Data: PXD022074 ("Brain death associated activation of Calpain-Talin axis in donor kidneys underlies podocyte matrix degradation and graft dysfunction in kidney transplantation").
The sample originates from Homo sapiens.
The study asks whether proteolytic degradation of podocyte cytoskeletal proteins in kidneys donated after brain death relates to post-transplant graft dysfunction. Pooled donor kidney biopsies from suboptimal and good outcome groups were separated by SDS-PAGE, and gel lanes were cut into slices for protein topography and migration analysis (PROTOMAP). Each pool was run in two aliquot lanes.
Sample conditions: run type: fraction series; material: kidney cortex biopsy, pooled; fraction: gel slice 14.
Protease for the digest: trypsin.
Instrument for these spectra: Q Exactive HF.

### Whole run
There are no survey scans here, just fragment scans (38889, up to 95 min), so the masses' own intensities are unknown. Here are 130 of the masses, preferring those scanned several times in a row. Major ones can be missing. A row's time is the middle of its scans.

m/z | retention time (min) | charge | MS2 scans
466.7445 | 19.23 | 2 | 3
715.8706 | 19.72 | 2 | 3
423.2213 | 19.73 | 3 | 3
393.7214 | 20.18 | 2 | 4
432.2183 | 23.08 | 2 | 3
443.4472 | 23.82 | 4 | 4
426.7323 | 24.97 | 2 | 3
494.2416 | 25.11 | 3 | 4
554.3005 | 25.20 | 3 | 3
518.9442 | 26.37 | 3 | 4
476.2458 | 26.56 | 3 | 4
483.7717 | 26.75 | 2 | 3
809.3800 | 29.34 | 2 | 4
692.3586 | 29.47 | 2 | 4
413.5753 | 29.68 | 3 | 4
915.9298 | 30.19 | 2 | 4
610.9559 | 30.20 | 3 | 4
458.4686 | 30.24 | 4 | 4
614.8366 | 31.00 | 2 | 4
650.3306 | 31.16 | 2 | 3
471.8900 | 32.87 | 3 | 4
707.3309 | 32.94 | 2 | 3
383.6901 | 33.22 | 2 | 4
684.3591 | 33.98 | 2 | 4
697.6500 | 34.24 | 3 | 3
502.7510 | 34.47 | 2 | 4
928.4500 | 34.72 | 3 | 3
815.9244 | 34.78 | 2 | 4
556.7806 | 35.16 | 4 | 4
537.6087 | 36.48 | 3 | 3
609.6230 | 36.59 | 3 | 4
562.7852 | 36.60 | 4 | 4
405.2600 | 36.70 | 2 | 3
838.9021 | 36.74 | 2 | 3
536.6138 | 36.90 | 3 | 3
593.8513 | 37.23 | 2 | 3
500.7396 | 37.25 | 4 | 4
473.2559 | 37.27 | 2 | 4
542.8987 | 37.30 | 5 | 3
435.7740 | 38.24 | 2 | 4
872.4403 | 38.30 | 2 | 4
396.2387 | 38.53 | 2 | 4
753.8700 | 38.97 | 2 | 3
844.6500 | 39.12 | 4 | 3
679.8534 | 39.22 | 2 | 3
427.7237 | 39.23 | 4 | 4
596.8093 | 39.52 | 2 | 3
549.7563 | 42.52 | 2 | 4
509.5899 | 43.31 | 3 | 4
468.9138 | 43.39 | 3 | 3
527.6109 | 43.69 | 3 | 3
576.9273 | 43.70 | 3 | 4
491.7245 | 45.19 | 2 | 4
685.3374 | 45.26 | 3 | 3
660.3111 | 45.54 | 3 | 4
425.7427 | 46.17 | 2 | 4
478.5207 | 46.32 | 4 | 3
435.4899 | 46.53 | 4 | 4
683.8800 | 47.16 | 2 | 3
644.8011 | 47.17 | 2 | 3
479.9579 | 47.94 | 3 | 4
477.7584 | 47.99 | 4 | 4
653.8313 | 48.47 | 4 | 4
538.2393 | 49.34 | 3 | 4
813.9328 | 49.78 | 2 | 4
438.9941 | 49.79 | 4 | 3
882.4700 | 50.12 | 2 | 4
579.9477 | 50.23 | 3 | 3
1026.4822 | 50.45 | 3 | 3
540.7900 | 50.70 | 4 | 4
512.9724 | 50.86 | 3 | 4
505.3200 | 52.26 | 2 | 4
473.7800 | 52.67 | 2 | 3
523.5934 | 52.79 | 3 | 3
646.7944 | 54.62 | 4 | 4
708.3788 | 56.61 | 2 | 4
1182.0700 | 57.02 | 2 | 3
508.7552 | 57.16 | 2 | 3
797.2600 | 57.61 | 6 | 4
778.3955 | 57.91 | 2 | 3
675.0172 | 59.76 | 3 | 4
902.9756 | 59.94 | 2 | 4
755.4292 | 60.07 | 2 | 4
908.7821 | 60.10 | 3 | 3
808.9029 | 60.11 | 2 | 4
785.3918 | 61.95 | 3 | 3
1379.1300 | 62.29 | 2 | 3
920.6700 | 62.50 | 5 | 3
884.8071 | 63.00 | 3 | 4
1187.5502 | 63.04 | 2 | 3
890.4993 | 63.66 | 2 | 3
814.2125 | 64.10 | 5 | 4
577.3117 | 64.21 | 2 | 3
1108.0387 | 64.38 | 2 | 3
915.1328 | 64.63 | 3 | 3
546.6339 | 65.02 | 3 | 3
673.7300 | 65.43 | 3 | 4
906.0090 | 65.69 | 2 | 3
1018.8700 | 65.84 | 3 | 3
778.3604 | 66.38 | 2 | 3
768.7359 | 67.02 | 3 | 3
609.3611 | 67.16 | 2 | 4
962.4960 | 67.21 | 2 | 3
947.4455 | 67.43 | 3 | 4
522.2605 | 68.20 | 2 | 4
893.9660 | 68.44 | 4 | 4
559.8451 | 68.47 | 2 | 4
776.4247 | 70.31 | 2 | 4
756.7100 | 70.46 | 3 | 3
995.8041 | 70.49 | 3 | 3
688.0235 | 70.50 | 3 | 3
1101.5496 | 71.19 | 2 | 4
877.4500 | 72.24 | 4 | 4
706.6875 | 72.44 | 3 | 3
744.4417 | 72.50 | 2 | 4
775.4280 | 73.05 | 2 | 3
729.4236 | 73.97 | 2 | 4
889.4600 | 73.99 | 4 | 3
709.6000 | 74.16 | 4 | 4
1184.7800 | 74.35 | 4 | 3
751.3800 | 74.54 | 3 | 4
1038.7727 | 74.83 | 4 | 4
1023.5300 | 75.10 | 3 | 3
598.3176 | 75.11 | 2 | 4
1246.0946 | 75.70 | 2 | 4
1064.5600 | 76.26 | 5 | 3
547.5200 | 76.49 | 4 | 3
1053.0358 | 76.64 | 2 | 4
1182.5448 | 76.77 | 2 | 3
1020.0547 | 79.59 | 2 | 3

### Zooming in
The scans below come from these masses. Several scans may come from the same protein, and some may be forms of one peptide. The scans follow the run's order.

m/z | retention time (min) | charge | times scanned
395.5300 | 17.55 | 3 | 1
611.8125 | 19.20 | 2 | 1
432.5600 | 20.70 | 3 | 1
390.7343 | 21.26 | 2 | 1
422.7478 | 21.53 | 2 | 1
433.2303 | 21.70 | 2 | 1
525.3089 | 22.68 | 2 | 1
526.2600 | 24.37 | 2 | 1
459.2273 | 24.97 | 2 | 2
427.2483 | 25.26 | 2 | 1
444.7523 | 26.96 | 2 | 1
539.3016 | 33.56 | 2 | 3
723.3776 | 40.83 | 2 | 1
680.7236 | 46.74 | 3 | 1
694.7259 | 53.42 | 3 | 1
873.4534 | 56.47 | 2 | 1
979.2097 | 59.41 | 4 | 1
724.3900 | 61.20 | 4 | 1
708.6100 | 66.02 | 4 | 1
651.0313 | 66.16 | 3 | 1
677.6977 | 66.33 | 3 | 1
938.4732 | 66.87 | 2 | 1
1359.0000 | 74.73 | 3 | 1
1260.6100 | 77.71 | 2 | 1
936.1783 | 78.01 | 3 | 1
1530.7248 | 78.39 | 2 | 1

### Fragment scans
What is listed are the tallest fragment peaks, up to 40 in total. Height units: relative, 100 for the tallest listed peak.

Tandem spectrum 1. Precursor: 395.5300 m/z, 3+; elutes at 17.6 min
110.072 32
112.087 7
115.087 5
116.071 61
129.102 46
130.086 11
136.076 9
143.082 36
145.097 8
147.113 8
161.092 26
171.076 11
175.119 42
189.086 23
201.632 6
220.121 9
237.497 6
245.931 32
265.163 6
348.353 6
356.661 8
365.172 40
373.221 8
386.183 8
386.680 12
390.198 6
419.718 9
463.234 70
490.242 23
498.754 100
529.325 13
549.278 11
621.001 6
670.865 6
Likeliest peptide: STASGHDRPTR (0.99)
Protein: BAG family molecular chaperone regulator 1 (BAG1, Q99933)
Annotated peaks:
110.072,Imm-H
112.087,Imm-R-NH3
161.092,a2
171.076,b2-H2O
175.119,y1
189.086,b2
265.163,y4^2
373.221,y3
419.718,y7^2
463.234,y8^2
490.242,y9-NH3^2
498.754,y9^2
529.325,y4
549.278,y10^2

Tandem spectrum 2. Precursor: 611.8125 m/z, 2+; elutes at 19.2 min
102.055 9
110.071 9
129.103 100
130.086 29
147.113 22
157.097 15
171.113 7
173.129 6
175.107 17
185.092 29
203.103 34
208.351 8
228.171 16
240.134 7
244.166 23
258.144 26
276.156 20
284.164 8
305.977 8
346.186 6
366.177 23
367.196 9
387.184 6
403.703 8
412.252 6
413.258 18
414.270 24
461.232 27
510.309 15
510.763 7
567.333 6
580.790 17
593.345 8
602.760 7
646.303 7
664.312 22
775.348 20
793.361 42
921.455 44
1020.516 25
Likeliest peptide: TTVKESATEEK (0.99)
Protein: Dynactin subunit 2 (DCTN2, Q13561)
Annotated peaks:
102.055,Imm-E
129.103,y1-H2O
130.086,y1-NH3
147.113,y1
175.107,a2
185.092,b2-H2O
203.103,b2
228.171,internal VK
258.144,y2-H2O
276.156,y2
284.164,b3-H2O
387.184,y3-H2O
412.252,b4-H2O
461.232,y8^2
510.763,y9^2
646.303,y6-H2O
664.312,y6
775.348,y7-H2O
793.361,y7
921.455,y8
1020.516,y9

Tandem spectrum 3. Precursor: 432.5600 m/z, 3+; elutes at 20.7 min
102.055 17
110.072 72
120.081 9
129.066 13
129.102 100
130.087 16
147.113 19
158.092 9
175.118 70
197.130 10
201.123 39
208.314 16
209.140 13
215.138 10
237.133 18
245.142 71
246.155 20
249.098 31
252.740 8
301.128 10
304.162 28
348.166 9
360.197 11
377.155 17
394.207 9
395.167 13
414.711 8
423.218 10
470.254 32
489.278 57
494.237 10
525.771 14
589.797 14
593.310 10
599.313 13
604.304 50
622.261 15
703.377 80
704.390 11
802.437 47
Likeliest peptide: VEQHVVDGKER (0.99)
Protein: RNA-splicing ligase RtcB homolog (RTCB, Q9Y3I0)
Annotated peaks:
102.055,Imm-E
110.072,Imm-H
158.092,y1-NH3
175.118,y1
201.123,a2
209.140,internal HV-CO
237.133,internal HV
245.142,y4^2
304.162,y2
377.155,internal EQH-H2O
395.167,internal EQH
470.254,y8^2
489.278,y4
494.237,b4
525.771,y9-NH3^2
589.797,y10-H2O^2
593.310,b5
604.304,y5
703.377,y6
802.437,y7

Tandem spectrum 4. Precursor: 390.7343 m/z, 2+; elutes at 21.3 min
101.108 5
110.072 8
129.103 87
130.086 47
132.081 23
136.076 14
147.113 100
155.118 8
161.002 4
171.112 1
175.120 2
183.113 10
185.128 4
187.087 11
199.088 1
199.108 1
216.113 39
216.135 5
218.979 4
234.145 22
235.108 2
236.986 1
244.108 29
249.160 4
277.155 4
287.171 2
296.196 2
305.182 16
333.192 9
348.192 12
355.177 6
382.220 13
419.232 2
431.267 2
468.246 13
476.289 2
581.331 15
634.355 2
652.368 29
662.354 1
Likeliest peptide: KALYASK (0.99)
Protein: 6-phosphogluconate dehydrogenase, decarboxylating (PGD, P52209) (or a close relative)
Annotated peaks:
101.108,a1
129.103,y1-H2O
130.086,y1-NH3
136.076,Imm-Y
147.113,y1
183.113,b2-NH3
185.128,internal AL
216.135,y2-H2O
234.145,y2
235.108,internal YA
249.160,internal LY-CO
277.155,internal LY
287.171,y3-H2O
296.196,b3-NH3
305.182,y3
348.192,internal ALY
382.220,parent-NH3^2
419.232,internal ALYA
468.246,y4
476.289,b4
581.331,y5
634.355,b6
652.368,y6

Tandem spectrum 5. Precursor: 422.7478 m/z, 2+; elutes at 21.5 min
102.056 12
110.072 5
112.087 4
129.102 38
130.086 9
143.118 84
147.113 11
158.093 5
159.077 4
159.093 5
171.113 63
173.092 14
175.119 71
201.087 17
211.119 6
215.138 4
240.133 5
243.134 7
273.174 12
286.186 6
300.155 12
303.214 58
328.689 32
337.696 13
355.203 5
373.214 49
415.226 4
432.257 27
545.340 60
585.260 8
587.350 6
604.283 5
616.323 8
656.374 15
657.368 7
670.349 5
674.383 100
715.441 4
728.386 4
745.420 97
Likeliest peptide: VAELEKR (0.99)
Protein: Dynactin subunit 2 (DCTN2, Q13561)
Annotated peaks:
102.056,Imm-E
112.087,Imm-R-NH3
143.118,a2
158.093,y1-NH3
171.113,b2
173.092,internal AE-CO
175.119,y1
201.087,internal AE
215.138,internal EL-CO
243.134,internal EL
273.174,y4^2
286.186,y2-NH3
300.155,b3
303.214,y2
328.689,y5-H2O^2
337.696,y5^2
373.214,y6^2
415.226,y3-NH3
432.257,y3
545.340,y4
656.374,y5-H2O
674.383,y5
728.386,y6-NH3
745.420,y6

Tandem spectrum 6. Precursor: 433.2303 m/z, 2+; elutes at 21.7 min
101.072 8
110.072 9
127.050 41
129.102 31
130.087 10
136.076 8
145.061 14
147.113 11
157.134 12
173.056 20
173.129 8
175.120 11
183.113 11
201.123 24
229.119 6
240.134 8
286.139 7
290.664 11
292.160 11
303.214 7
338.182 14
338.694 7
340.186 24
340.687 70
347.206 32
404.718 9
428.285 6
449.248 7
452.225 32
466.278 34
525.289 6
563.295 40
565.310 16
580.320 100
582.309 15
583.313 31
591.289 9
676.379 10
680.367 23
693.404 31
Likeliest peptide: GDLNYRK (0.99)
Protein: Damage-control phosphatase ARMT1 (ARMT1, Q9H993)
Annotated peaks:
129.102,y1-H2O
130.087,y1-NH3
136.076,Imm-Y
145.061,a2
147.113,y1
173.056,b2
201.123,internal DL-CO
229.119,internal DL
286.139,b3
290.664,y4^2
303.214,y2
338.694,y5-NH3^2
347.206,y5^2
404.718,y6^2
449.248,y3-NH3
466.278,y3
563.295,y4-NH3
580.320,y4
676.379,y5-NH3
693.404,y5

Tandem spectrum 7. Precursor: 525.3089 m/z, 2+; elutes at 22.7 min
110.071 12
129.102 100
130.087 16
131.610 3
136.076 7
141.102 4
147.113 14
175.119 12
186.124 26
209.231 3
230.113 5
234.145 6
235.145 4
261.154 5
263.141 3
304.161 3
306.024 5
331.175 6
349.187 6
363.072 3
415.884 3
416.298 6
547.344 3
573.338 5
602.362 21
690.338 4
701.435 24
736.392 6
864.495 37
Likeliest peptide: GKYVGELRK (0.98)
Protein: DNA repair protein XRCC4 (XRCC4, Q13426)
Annotated peaks:
129.102,y1-H2O
130.087,y1-NH3
136.076,Imm-Y
147.113,y1
186.124,b2
235.145,internal YV-CO
263.141,internal YV
331.175,b3-H2O
349.187,b3
416.298,y3
602.362,y5
701.435,y6
864.495,y7

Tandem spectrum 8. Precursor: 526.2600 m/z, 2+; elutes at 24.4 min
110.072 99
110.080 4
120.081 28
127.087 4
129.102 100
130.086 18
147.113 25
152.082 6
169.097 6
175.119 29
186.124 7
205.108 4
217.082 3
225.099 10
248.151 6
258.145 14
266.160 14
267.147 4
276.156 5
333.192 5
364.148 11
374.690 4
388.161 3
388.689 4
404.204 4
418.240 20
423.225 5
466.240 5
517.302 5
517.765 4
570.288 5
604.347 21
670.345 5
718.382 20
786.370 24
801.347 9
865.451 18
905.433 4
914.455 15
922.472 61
Likeliest peptide: HKSEFFEK (0.90)
Protein: Damage-control phosphatase ARMT1 (ARMT1, Q9H993)
Annotated peaks:
110.072,Imm-H
120.081,Imm-F
129.102,y1-H2O
130.086,y1-NH3
147.113,y1
217.082,internal SE
248.151,b2-H2O
258.145,y2-H2O
266.160,b2
276.156,y2
364.148,internal SEF
388.689,b6^2
423.225,y3
570.288,y4
786.370,y6
905.433,b7
914.455,y7
Apparently also in the isolation window: KGFNSVATAR, 2+, precursor 525.79. Ions: y1 175.119, b2 186.124, b3 333.192, y4 418.240, y7 718.382, y8 865.451, y9 922.472

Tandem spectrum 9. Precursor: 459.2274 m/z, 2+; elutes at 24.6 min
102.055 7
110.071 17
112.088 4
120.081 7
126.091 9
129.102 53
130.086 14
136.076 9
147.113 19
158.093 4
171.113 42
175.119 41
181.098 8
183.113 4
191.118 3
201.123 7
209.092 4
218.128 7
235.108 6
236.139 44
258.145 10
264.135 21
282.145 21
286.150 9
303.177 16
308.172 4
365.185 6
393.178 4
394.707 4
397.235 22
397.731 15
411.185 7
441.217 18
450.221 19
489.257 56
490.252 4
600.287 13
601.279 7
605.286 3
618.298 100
Likeliest peptide: EAVEQWR (0.65); alternatively EAVEWQR (0.25)
The peaks leave doubt about the order of one residue pair.
Protein: Unique cartilage matrix-associated protein (UCMA, Q8WVF2), if the peptide is right
Annotated peaks for the first candidate:
102.055,a1
112.088,Imm-R-NH3
158.093,y1-NH3
171.113,internal AV
175.119,y1
282.145,b3-H2O
394.707,y6^2
411.185,b4-H2O
450.221,parent-H2O^2
489.257,y3
600.287,y4-H2O
601.279,y4-NH3
618.298,y4

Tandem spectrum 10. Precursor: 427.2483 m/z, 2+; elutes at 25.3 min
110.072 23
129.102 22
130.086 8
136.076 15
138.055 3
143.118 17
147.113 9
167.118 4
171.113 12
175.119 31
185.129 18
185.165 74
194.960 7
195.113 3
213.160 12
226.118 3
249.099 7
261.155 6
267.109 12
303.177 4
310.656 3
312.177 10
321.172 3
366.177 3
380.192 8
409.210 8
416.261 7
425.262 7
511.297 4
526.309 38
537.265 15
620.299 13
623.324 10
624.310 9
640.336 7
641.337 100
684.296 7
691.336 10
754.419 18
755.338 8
Likeliest peptide: VIDTLHR (0.99)
Protein: Damage-control phosphatase ARMT1 (ARMT1, Q9H993)
Annotated peaks:
110.072,Imm-H
175.119,y1
185.165,a2
213.160,b2
312.177,y2
321.172,y5^2
425.262,y3
526.309,y4
623.324,y5-H2O
624.310,y5-NH3
641.337,y5
754.419,y6

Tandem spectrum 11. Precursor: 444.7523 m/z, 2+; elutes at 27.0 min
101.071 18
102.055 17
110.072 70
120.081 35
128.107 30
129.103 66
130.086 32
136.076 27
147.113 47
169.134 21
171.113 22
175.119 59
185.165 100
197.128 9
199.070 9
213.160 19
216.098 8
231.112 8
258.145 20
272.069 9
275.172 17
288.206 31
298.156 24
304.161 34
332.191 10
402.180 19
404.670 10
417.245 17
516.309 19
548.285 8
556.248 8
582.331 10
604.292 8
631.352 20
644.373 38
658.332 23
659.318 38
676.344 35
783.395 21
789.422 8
Likeliest peptide: VIQC[Carbamidomethyl]LQK (0.99)
Protein: AFG1-like ATPase (AFG1L, Q8WV93)
Annotated peaks:
101.071,Imm-Q
129.103,y1-H2O
130.086,y1-NH3
147.113,y1
185.165,a2
213.160,b2
258.145,y2-NH3
275.172,y2
402.180,internal IQC[Carbamidomethyl]
548.285,y4
659.318,y5-NH3
676.344,y5
789.422,y6

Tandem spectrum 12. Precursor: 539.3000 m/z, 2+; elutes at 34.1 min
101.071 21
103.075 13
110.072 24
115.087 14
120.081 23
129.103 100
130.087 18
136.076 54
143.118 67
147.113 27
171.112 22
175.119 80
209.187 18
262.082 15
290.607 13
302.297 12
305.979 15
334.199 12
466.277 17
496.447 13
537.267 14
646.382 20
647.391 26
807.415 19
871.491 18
Likeliest peptide: no confident match

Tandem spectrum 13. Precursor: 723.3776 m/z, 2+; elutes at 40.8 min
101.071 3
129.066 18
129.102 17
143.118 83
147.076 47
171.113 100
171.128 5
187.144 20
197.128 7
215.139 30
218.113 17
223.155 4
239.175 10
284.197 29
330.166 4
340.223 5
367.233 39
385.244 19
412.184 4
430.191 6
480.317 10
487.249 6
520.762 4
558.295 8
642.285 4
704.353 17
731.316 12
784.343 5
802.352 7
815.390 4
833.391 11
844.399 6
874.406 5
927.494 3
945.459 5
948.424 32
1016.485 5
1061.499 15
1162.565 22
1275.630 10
Likeliest peptide: AVLTIDEKGTEAAGA (0.99)
Protein: Alpha-1-antitrypsin (SERPINA1, P01009)
Annotated peaks:
129.066,y2-H2O
143.118,a2
147.076,y2
171.113,b2
187.144,internal LT-CO
197.128,internal LT-H2O
215.139,internal LT
218.113,y3
284.197,b3
330.166,internal TID
367.233,b4-H2O
385.244,b4
430.191,internal DEKG
480.317,b5-H2O
704.353,y8
815.390,y9-H2O
833.391,y9
948.424,y10
1061.499,y11
1162.565,y12
1275.630,y13

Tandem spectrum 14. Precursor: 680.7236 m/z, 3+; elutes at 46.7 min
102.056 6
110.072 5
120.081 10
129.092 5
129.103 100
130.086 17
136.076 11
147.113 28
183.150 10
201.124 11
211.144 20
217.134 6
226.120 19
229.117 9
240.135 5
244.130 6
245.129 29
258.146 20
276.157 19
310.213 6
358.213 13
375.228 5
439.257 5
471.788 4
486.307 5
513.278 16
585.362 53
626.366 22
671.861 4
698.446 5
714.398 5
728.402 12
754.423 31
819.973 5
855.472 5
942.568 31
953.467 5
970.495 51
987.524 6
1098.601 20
Likeliest peptide: LRNELQTDKPFIPLVEK (0.99)
Protein: Damage-control phosphatase ARMT1 (ARMT1, Q9H993)
Annotated peaks:
102.056,Imm-E
120.081,Imm-F
129.103,y1-H2O
130.086,y1-NH3
147.113,y1
183.150,internal IP-CO
201.124,internal VE-CO
211.144,internal IP
217.134,internal PF-CO
229.117,internal VE
244.130,internal DK
245.129,internal PF
258.146,y2-H2O
276.157,y2
310.213,internal PLV
358.213,internal PFI
375.228,y3
439.257,internal PLVE
471.788,y8^2
486.307,internal KPFI
513.278,b4
585.362,y5
626.366,b5
671.861,b11^2
698.446,y6
728.402,b12^2
754.423,b6
855.472,b7
942.568,y8
953.467,b8-NH3
970.495,b8
1098.601,b9

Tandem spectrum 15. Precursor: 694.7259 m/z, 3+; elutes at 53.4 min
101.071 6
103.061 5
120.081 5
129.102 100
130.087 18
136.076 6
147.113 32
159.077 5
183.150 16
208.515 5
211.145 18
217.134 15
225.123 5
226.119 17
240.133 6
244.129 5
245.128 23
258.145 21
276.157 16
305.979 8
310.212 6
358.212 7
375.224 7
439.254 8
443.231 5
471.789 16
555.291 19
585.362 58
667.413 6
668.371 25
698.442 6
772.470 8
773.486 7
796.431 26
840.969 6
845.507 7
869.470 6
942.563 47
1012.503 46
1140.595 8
Against scan 14, the neutral mass is about 42.01 Da heavier. Shared peaks include that scan's y1, y2, y3, y5, y6, y8 and y8^2. Shifted by that mass: that scan's b4 to 555.291, b5 to 668.371, b6 to 796.431, b8 to 1012.503, b9 to 1140.595.
Likeliest peptide: [Acetyl]-LRNELQTDKPFIPLVEK (0.80)
Protein: Damage-control phosphatase ARMT1 (ARMT1, Q9H993), if the peptide is right
Annotated peaks:
101.071,Imm-Q
120.081,Imm-F
129.102,y1-H2O
130.087,y1-NH3
147.113,y1
183.150,internal IP-CO
211.145,internal IP
217.134,internal PF-CO
244.129,internal DK
245.128,internal PF
258.145,y2-H2O
276.157,y2
310.212,internal PLV
358.212,internal PFI
375.224,y3
439.254,internal PLVE
471.789,y8^2
555.291,b4
585.362,y5
667.413,internal PFIPLV
668.371,b5
698.442,y6
796.431,b6
845.507,y7
942.563,y8
1012.503,b8
1140.595,b9

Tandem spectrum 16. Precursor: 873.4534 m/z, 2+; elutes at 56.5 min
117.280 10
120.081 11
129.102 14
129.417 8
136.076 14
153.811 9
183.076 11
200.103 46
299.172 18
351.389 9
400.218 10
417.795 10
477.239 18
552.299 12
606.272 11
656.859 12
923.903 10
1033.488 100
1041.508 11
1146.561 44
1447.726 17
Likeliest peptide: AQVTSLLGELQESQSR (0.90)
Protein: NF-kappa-B essential modulator (IKBKG, Q9Y6K9)
Annotated peaks:
183.076,b2-NH3
200.103,b2
299.172,b3
400.218,b4
477.239,y4
606.272,y5
1033.488,y9
1146.561,y10
1447.726,y13

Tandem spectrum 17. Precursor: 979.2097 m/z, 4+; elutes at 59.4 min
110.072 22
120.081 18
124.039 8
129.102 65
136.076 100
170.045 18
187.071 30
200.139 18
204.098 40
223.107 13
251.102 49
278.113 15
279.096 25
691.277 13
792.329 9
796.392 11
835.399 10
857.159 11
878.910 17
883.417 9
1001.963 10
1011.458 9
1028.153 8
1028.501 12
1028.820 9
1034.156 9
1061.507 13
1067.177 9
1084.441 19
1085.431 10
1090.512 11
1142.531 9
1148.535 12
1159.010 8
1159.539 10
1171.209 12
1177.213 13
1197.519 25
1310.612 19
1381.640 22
Likeliest peptide: DYFGAHTYELLAKPGQFIHTNWTGHGGTVSSSSYNA (0.90)
Protein: 6-phosphogluconate dehydrogenase, decarboxylating (PGD, P52209)
Annotated peaks:
110.072,Imm-H
120.081,Imm-F
136.076,Imm-Y
187.071,y2-NH3
200.139,internal AK
204.098,y2
251.102,a2
278.113,internal YN
279.096,b2
691.277,b6
792.329,b7
1034.156,b28^3
1067.177,b29^3
1084.441,b9
1197.519,b10
1310.612,b11
1381.640,b12

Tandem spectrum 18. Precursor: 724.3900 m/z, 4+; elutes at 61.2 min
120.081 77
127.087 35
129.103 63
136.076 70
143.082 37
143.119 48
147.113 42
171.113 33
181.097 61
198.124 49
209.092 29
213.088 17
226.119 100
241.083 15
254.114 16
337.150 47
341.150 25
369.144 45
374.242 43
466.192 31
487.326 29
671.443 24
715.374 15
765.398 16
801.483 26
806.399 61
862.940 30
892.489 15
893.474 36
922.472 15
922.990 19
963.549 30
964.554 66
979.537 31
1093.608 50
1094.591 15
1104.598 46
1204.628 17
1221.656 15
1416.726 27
Likeliest peptide: KLSEAYNERLLHTPHN[Deamidated]PISLAM[Oxidation]TLK selected as M+1 (0.15); alternatively KLSEAYNERLLHTPHNPISLAM[Oxidation]TLK selected as M+2 (0.10)
A deamidated peptide is hard to tell from a heavier isotope of the unmodified one.
Protein: O-phosphoseryl-tRNA(Sec) selenium transferase (SEPSECS, Q9HD40), if the peptide is right
Annotated peaks for the first candidate:
129.103,y1-H2O
136.076,Imm-Y
147.113,y1
806.399,b7
893.474,y16-NH3^2
922.472,y24^3
1104.598,y10
1204.628,b10

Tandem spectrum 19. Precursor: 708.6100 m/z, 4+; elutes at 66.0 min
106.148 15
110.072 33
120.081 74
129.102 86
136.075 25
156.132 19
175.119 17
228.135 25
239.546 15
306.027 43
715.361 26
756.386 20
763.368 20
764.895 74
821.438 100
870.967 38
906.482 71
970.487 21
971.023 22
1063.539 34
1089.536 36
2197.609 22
Likeliest peptide: RDGFVMGEGAAVLVLEEYEHAVQRR (0.90)
Protein: 3-oxoacyl-[acyl-carrier-protein] synthase, mitochondrial (OXSM, Q9NWU1)
Annotated peaks:
110.072,Imm-H
120.081,Imm-F
136.075,Imm-Y
175.119,y1
228.135,internal VQ
715.361,y11^2
756.386,y12-NH3^2
763.368,b7
764.895,y12^2
821.438,y13^2
870.967,y14^2
906.482,y15^2
1063.539,y19^2

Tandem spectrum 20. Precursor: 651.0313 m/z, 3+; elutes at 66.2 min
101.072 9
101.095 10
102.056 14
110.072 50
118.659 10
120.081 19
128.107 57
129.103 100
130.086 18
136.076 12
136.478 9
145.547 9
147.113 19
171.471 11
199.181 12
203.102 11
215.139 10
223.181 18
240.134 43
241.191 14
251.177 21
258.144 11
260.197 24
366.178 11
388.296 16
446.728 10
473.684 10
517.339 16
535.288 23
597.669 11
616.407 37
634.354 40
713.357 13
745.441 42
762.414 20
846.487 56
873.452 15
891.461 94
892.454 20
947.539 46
Likeliest peptide: [Acetyl]-LLHEVQELTTEVEKIK (0.80)
Protein: Dynactin subunit 2 (DCTN2, Q13561), if the peptide is right
Annotated peaks:
101.072,Imm-Q
102.056,Imm-E
110.072,Imm-H
128.107,a1
129.103,y1-H2O
130.086,y1-NH3
147.113,y1
203.102,internal TT
215.139,internal LT
240.134,internal EK-H2O
241.191,a2
251.177,b2-H2O
258.144,internal EK
260.197,y2
366.178,internal HEV
388.296,y3
517.339,y4
535.288,b4
616.407,y5
634.354,b5
745.441,y6
762.414,b6
846.487,y7
873.452,b7-H2O
891.461,b7
947.539,y8

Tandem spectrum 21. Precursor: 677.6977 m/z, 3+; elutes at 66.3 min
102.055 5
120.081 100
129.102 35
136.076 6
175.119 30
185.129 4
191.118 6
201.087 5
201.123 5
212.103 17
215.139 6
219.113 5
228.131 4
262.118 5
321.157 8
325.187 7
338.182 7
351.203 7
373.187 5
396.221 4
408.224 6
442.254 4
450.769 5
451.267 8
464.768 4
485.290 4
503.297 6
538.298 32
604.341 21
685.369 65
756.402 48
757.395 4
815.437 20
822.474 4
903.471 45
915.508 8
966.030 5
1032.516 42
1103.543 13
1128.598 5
Likeliest peptide: FNKITPNLAEFAFSLYR (0.99)
Protein: Alpha-1-antitrypsin (SERPINA1, P01009)
Annotated peaks:
102.055,Imm-E
120.081,Imm-F
136.076,Imm-Y
175.119,y1
185.129,internal LA
191.118,internal FA-CO
201.087,internal AE
201.123,internal SL
212.103,internal PN
215.139,internal IT
219.113,internal FA
262.118,b2
321.157,y2-NH3
325.187,internal PNL
338.182,y2
351.203,b6^2
373.187,b3-NH3
396.221,internal PNLA
408.224,b7^2
451.267,y3
464.768,b8^2
485.290,b4-H2O
503.297,b4
538.298,y4
604.341,b5
685.369,y5
756.402,y6
815.437,b7
903.471,y7
1032.516,y8
1103.543,y9
1128.598,b10

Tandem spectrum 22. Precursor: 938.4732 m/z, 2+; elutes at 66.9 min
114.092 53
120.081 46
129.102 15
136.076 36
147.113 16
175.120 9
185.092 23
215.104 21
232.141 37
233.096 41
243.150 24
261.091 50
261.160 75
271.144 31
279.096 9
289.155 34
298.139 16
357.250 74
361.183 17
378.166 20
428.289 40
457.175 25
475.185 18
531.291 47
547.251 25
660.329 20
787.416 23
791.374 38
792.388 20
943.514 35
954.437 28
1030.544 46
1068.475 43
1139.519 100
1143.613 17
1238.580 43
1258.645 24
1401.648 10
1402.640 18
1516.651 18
Likeliest peptide: [Acetyl]-VFSNGADLSGVTEEAPLK (0.85)
Protein: Alpha-1-antitrypsin (SERPINA1, P01009)
Annotated peaks:
114.092,a1
120.081,Imm-F
129.102,y1-H2O
147.113,y1
261.160,a2
271.144,b2-H2O
289.155,b2
298.139,internal EAP
357.250,y3
428.289,y4
547.251,b5
787.416,y7
943.514,y9
1030.544,y10
1143.613,y11
1258.645,y12

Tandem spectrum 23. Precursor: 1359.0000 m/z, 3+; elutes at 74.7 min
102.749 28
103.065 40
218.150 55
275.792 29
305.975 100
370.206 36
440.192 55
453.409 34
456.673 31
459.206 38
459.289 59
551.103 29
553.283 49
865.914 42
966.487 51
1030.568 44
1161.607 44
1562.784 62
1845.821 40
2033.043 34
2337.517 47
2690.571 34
Likeliest peptide: LTELETAVRC[Carbamidomethyl]DQDAQN[Deamidated]PLSAGLQGAC[Carbamidomethyl]LMETVELLQAK selected as M+1 (0.40); alternatively LTELETAVRC[Carbamidomethyl]DQDAQ[Deamidated]NPLSAGLQGAC[Carbamidomethyl]LMETVELLQAK selected as M+1 (0.10); alternatively LTELETAVRC[Carbamidomethyl]DQ[Deamidated]DAQNPLSAGLQGAC[Carbamidomethyl]LMETVELLQAK selected as M+1 (0.05)
Protein: Dynactin subunit 2 (DCTN2, Q13561), if the peptide is right
Annotated peaks for the first candidate:
218.150,y2
370.206,internal AGLQ
459.206,internal ETVE
459.289,y4
865.914,b15^2
966.487,y18^2
1030.568,y9
1161.607,y10
1562.784,y14
1845.821,b16

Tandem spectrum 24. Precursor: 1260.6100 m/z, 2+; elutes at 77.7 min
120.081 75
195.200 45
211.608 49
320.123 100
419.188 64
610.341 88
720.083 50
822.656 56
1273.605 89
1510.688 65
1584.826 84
Likeliest peptide: DGFVMGEGAAVLVLEEYEHAVQR selected as M+1 (0.60)
Protein: 3-oxoacyl-[acyl-carrier-protein] synthase, mitochondrial (OXSM, Q9NWU1), if the peptide is right
Annotated peaks:
120.081,Imm-F
320.123,b3
419.188,b4
610.341,y5
1273.605,y10
1584.826,y13

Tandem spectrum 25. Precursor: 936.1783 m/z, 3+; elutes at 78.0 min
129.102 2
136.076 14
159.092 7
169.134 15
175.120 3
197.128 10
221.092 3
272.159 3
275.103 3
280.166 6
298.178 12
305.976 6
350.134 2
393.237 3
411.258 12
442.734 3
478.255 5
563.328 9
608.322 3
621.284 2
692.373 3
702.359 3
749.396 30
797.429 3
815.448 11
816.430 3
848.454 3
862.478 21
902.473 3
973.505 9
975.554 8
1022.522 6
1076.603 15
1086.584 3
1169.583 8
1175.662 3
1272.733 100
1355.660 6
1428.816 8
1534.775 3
Likeliest peptide: GTGKWTAISALEYGVPVTLIGEAVFAR (0.99)
Protein: 6-phosphogluconate dehydrogenase, decarboxylating (PGD, P52209)
Annotated peaks:
136.076,Imm-Y
159.092,Imm-W
169.134,internal VP-CO
175.120,y1
197.128,internal VP
221.092,internal YG
272.159,internal AIS
280.166,internal PVT-H2O
298.178,internal PVT
350.134,internal EYG
411.258,internal PVTL
442.734,b9-H2O^2
478.255,b10-H2O^2
563.328,y5
608.322,b12^2
692.373,y6
702.359,b7
749.396,y7
797.429,b8-H2O
815.448,b8
816.430,b16^2
862.478,y8
902.473,b9
973.505,b10
975.554,y9
1076.603,y10
1086.584,b11
1175.662,y11
1272.733,y12
1428.816,y14
1534.775,b15

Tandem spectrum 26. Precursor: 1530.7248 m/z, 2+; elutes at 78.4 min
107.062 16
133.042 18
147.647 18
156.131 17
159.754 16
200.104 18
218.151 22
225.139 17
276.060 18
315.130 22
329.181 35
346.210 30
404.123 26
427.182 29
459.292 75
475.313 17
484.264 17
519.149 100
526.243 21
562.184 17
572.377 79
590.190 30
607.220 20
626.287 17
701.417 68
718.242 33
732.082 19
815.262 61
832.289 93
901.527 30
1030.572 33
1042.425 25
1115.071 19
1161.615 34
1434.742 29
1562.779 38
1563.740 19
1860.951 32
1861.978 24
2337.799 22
Likeliest peptide: C[Carbamidomethyl]DQDAQNPLSAGLQGAC[Carbamidomethyl]LMETVELLQAK (0.99)
Protein: Dynactin subunit 2 (DCTN2, Q13561)
Annotated peaks:
133.042,a1
200.104,internal AQ
218.151,y2
276.060,b2
315.130,internal QDA
329.181,y3-NH3
346.210,y3
404.123,b3
459.292,y4
519.149,b4
572.377,y5
590.190,b5
701.417,y6
718.242,b6
815.262,b7-NH3
832.289,b7
901.527,y8
1030.572,y9
1042.425,b9
1115.071,y21^2
1161.615,y10
1434.742,y12
1562.779,y14
1860.951,y17

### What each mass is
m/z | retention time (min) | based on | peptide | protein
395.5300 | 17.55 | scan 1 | STASGHDRPTR | BAG1
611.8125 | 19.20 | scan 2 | TTVKESATEEK | DCTN2
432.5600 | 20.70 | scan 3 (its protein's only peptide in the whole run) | VEQHVVDGKER | RTCB (rests on one peptide)
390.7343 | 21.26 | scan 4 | KALYASK | PGD (or a close relative)
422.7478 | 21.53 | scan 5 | VAELEKR | DCTN2
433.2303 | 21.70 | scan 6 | GDLNYRK | ARMT1
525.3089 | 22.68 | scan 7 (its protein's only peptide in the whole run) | GKYVGELRK | XRCC4 (rests on one peptide)
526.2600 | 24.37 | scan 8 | HKSEFFEK | ARMT1
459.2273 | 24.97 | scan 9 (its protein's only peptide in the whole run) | EAVEQWR (uncertain) | UCMA, if the peptide is right (rests on one peptide)
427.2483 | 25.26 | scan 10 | VIDTLHR | ARMT1
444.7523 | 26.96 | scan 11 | VIQC[Carbamidomethyl]LQK | AFG1L
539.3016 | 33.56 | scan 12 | no label | -
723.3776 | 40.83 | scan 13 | AVLTIDEKGTEAAGA | SERPINA1
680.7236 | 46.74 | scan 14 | LRNELQTDKPFIPLVEK | ARMT1
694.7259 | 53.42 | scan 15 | [Acetyl]-LRNELQTDKPFIPLVEK (uncertain) | ARMT1, if the peptide is right
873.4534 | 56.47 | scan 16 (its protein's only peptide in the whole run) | AQVTSLLGELQESQSR | IKBKG (rests on one peptide)
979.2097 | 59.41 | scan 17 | DYFGAHTYELLAKPGQFIHTNWTGHGGTVSSSSYNA | PGD
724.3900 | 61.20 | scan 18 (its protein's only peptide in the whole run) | KLSEAYNERLLHTPHN[Deamidated]PISLAM[Oxidation]TLK selected as M+1 (only a guess) | SEPSECS, if the peptide is right (rests on one peptide)
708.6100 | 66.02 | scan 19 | RDGFVMGEGAAVLVLEEYEHAVQRR | OXSM
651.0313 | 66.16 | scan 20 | [Acetyl]-LLHEVQELTTEVEKIK (uncertain) | DCTN2, if the peptide is right
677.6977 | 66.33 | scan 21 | FNKITPNLAEFAFSLYR | SERPINA1
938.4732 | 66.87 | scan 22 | [Acetyl]-VFSNGADLSGVTEEAPLK | SERPINA1
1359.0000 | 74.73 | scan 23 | LTELETAVRC[Carbamidomethyl]DQDAQN[Deamidated]PLSAGLQGAC[Carbamidomethyl]LMETVELLQAK selected as M+1 (only a guess) | DCTN2, if the peptide is right
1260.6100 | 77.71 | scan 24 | DGFVMGEGAAVLVLEEYEHAVQR selected as M+1 (uncertain) | OXSM, if the peptide is right
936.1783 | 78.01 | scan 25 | GTGKWTAISALEYGVPVTLIGEAVFAR | PGD
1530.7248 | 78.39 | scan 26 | C[Carbamidomethyl]DQDAQNPLSAGLQGAC[Carbamidomethyl]LMETVELLQAK | DCTN2

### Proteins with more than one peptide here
- Scans 2, 5 and 26: 3 peptides of Dynactin subunit 2 (DCTN2, Q13561). These scans cover residues 122-132, 224-230 and 240-267 of its 401 residues. Scans 20 and 23 may belong here too.
- Scans 4, 17 and 25: 3 peptides of 6-phosphogluconate dehydrogenase, decarboxylating (PGD, P52209). These scans cover residues 262-288, 325-331 and 448-483 of its 483 residues. 1 of the peptides could also come from a close relative.
- Scans 6, 8, 10 and 14: 4 peptides of Damage-control phosphatase ARMT1 (ARMT1, Q9H993). These scans cover residues 32-46, 65-81 and 366-372 of its 441 residues. Scan 15 may belong here too.
- Scans 13, 21 and 22: 3 peptides of Alpha-1-antitrypsin (SERPINA1, P01009). These scans cover residues 47-63, 335-352 and 360-374 of its 418 residues.